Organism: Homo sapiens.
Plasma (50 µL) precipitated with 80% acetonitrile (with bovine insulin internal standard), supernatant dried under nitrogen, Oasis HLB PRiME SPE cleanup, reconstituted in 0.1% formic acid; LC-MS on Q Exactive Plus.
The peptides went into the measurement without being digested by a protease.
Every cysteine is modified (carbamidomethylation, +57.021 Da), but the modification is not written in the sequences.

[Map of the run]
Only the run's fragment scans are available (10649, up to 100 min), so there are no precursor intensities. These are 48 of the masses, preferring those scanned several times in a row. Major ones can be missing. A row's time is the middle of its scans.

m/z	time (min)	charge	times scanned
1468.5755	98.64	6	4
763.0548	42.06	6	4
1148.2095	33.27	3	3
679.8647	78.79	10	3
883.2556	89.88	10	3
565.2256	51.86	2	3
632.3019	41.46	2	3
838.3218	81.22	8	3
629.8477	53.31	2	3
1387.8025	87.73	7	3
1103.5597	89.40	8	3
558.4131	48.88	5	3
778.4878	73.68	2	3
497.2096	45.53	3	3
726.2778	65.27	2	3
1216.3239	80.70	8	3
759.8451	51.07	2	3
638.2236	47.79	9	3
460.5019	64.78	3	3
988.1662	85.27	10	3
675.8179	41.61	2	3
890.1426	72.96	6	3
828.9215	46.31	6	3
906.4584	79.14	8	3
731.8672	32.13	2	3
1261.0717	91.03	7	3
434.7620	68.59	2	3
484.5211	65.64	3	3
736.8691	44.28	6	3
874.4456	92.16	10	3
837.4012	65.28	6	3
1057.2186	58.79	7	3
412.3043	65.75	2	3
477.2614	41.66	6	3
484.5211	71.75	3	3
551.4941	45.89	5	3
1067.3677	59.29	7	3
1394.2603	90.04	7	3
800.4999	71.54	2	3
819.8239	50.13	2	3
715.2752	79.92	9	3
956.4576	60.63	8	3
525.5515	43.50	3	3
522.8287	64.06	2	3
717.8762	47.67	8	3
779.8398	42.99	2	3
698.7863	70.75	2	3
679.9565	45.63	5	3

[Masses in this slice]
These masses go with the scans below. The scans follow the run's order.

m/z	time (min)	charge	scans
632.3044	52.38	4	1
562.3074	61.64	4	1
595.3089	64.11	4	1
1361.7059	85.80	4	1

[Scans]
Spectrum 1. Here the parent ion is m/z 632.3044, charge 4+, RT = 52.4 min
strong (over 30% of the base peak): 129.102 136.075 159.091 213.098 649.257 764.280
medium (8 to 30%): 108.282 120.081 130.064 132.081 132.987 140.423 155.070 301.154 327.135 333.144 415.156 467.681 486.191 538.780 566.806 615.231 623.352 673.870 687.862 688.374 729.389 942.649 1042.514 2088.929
Possible peptides:
#1 KEKHYYIGIIETTWDYASDHG (very likely)
Fragment assignments: 136.075 Y immonium; 159.091 W immonium; 213.098 y2+; 327.135 int. YY; 415.156 y4+; 486.191 y5+; 566.806 b9++; 623.352 b10++; 649.257 y6+; 687.862 b11++; 729.389 b12-H2O++; 764.280 y7+

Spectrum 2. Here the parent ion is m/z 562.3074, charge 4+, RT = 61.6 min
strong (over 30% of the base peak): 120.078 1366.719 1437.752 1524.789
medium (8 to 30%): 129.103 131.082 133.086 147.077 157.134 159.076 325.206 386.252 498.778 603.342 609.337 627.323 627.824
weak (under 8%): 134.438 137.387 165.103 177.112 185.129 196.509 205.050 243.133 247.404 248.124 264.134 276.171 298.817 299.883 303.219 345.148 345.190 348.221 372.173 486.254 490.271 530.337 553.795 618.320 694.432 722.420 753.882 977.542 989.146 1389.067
Possible peptides:
#1 FKVSFLSALEEYTKKLNTQ (near certain)
Fragment assignments: 120.078 F immonium; 131.082 int. SA-CO; 147.077 y1+; 157.134 int. AL-CO; 159.076 int. SA; 185.129 int. AL; 243.133 int. LE; 248.124 y2+; 276.171 b2+; 372.173 int. LEE; 553.795 y9-H2O++; 603.342 y5+; 609.337 b5+; 618.320 y10-H2O++; 627.323 y10++; 694.432 a6+; 722.420 b6+; 753.882 y13-H2O++; 977.542 y8-H2O+; 1366.719 y11+; 1437.752 y12+; 1524.789 y13+

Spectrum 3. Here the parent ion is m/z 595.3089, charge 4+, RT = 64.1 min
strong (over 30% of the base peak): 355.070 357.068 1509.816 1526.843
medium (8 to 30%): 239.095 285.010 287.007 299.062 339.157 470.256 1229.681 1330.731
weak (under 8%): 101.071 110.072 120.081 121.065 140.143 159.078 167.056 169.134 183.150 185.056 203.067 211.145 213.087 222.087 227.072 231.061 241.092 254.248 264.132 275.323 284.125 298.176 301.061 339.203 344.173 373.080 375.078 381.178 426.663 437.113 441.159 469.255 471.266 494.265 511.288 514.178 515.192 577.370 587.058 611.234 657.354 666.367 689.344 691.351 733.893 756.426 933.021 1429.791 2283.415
Possible peptides:
#1 DDPDAPLQPVTPLQLFEGRRN (very likely)
Fragment assignments: 101.071 Q immonium; 120.081 F immonium; 203.067 a2+; 231.061 b2+; 284.125 int. PDA; 298.176 int. PVT; 339.203 int. PLQ; 381.178 int. PDAP; 514.178 b5+; 611.234 b6+; 657.354 y11-NH3++; 933.021 y16++; 1229.681 y10+; 1330.731 y11+; 1429.791 y12+; 1509.816 y13-NH3+; 1526.843 y13+

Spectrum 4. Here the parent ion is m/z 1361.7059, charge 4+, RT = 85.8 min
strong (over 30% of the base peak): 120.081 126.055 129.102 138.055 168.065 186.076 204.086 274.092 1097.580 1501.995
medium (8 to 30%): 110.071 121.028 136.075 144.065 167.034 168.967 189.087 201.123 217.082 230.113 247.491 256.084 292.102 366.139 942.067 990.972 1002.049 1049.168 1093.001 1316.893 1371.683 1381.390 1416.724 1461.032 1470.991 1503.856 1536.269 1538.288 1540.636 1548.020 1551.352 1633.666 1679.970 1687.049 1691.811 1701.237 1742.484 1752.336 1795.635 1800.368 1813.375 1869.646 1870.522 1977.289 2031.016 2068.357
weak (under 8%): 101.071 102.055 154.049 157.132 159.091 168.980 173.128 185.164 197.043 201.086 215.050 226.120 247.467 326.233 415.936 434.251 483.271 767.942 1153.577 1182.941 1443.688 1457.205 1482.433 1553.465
Possible peptides: not identified

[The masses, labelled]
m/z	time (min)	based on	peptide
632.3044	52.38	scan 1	KEKHYYIGIIETTWDYASDHG
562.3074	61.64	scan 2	FKVSFLSALEEYTKKLNTQ
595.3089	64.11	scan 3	DDPDAPLQPVTPLQLFEGRRN
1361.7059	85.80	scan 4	not assigned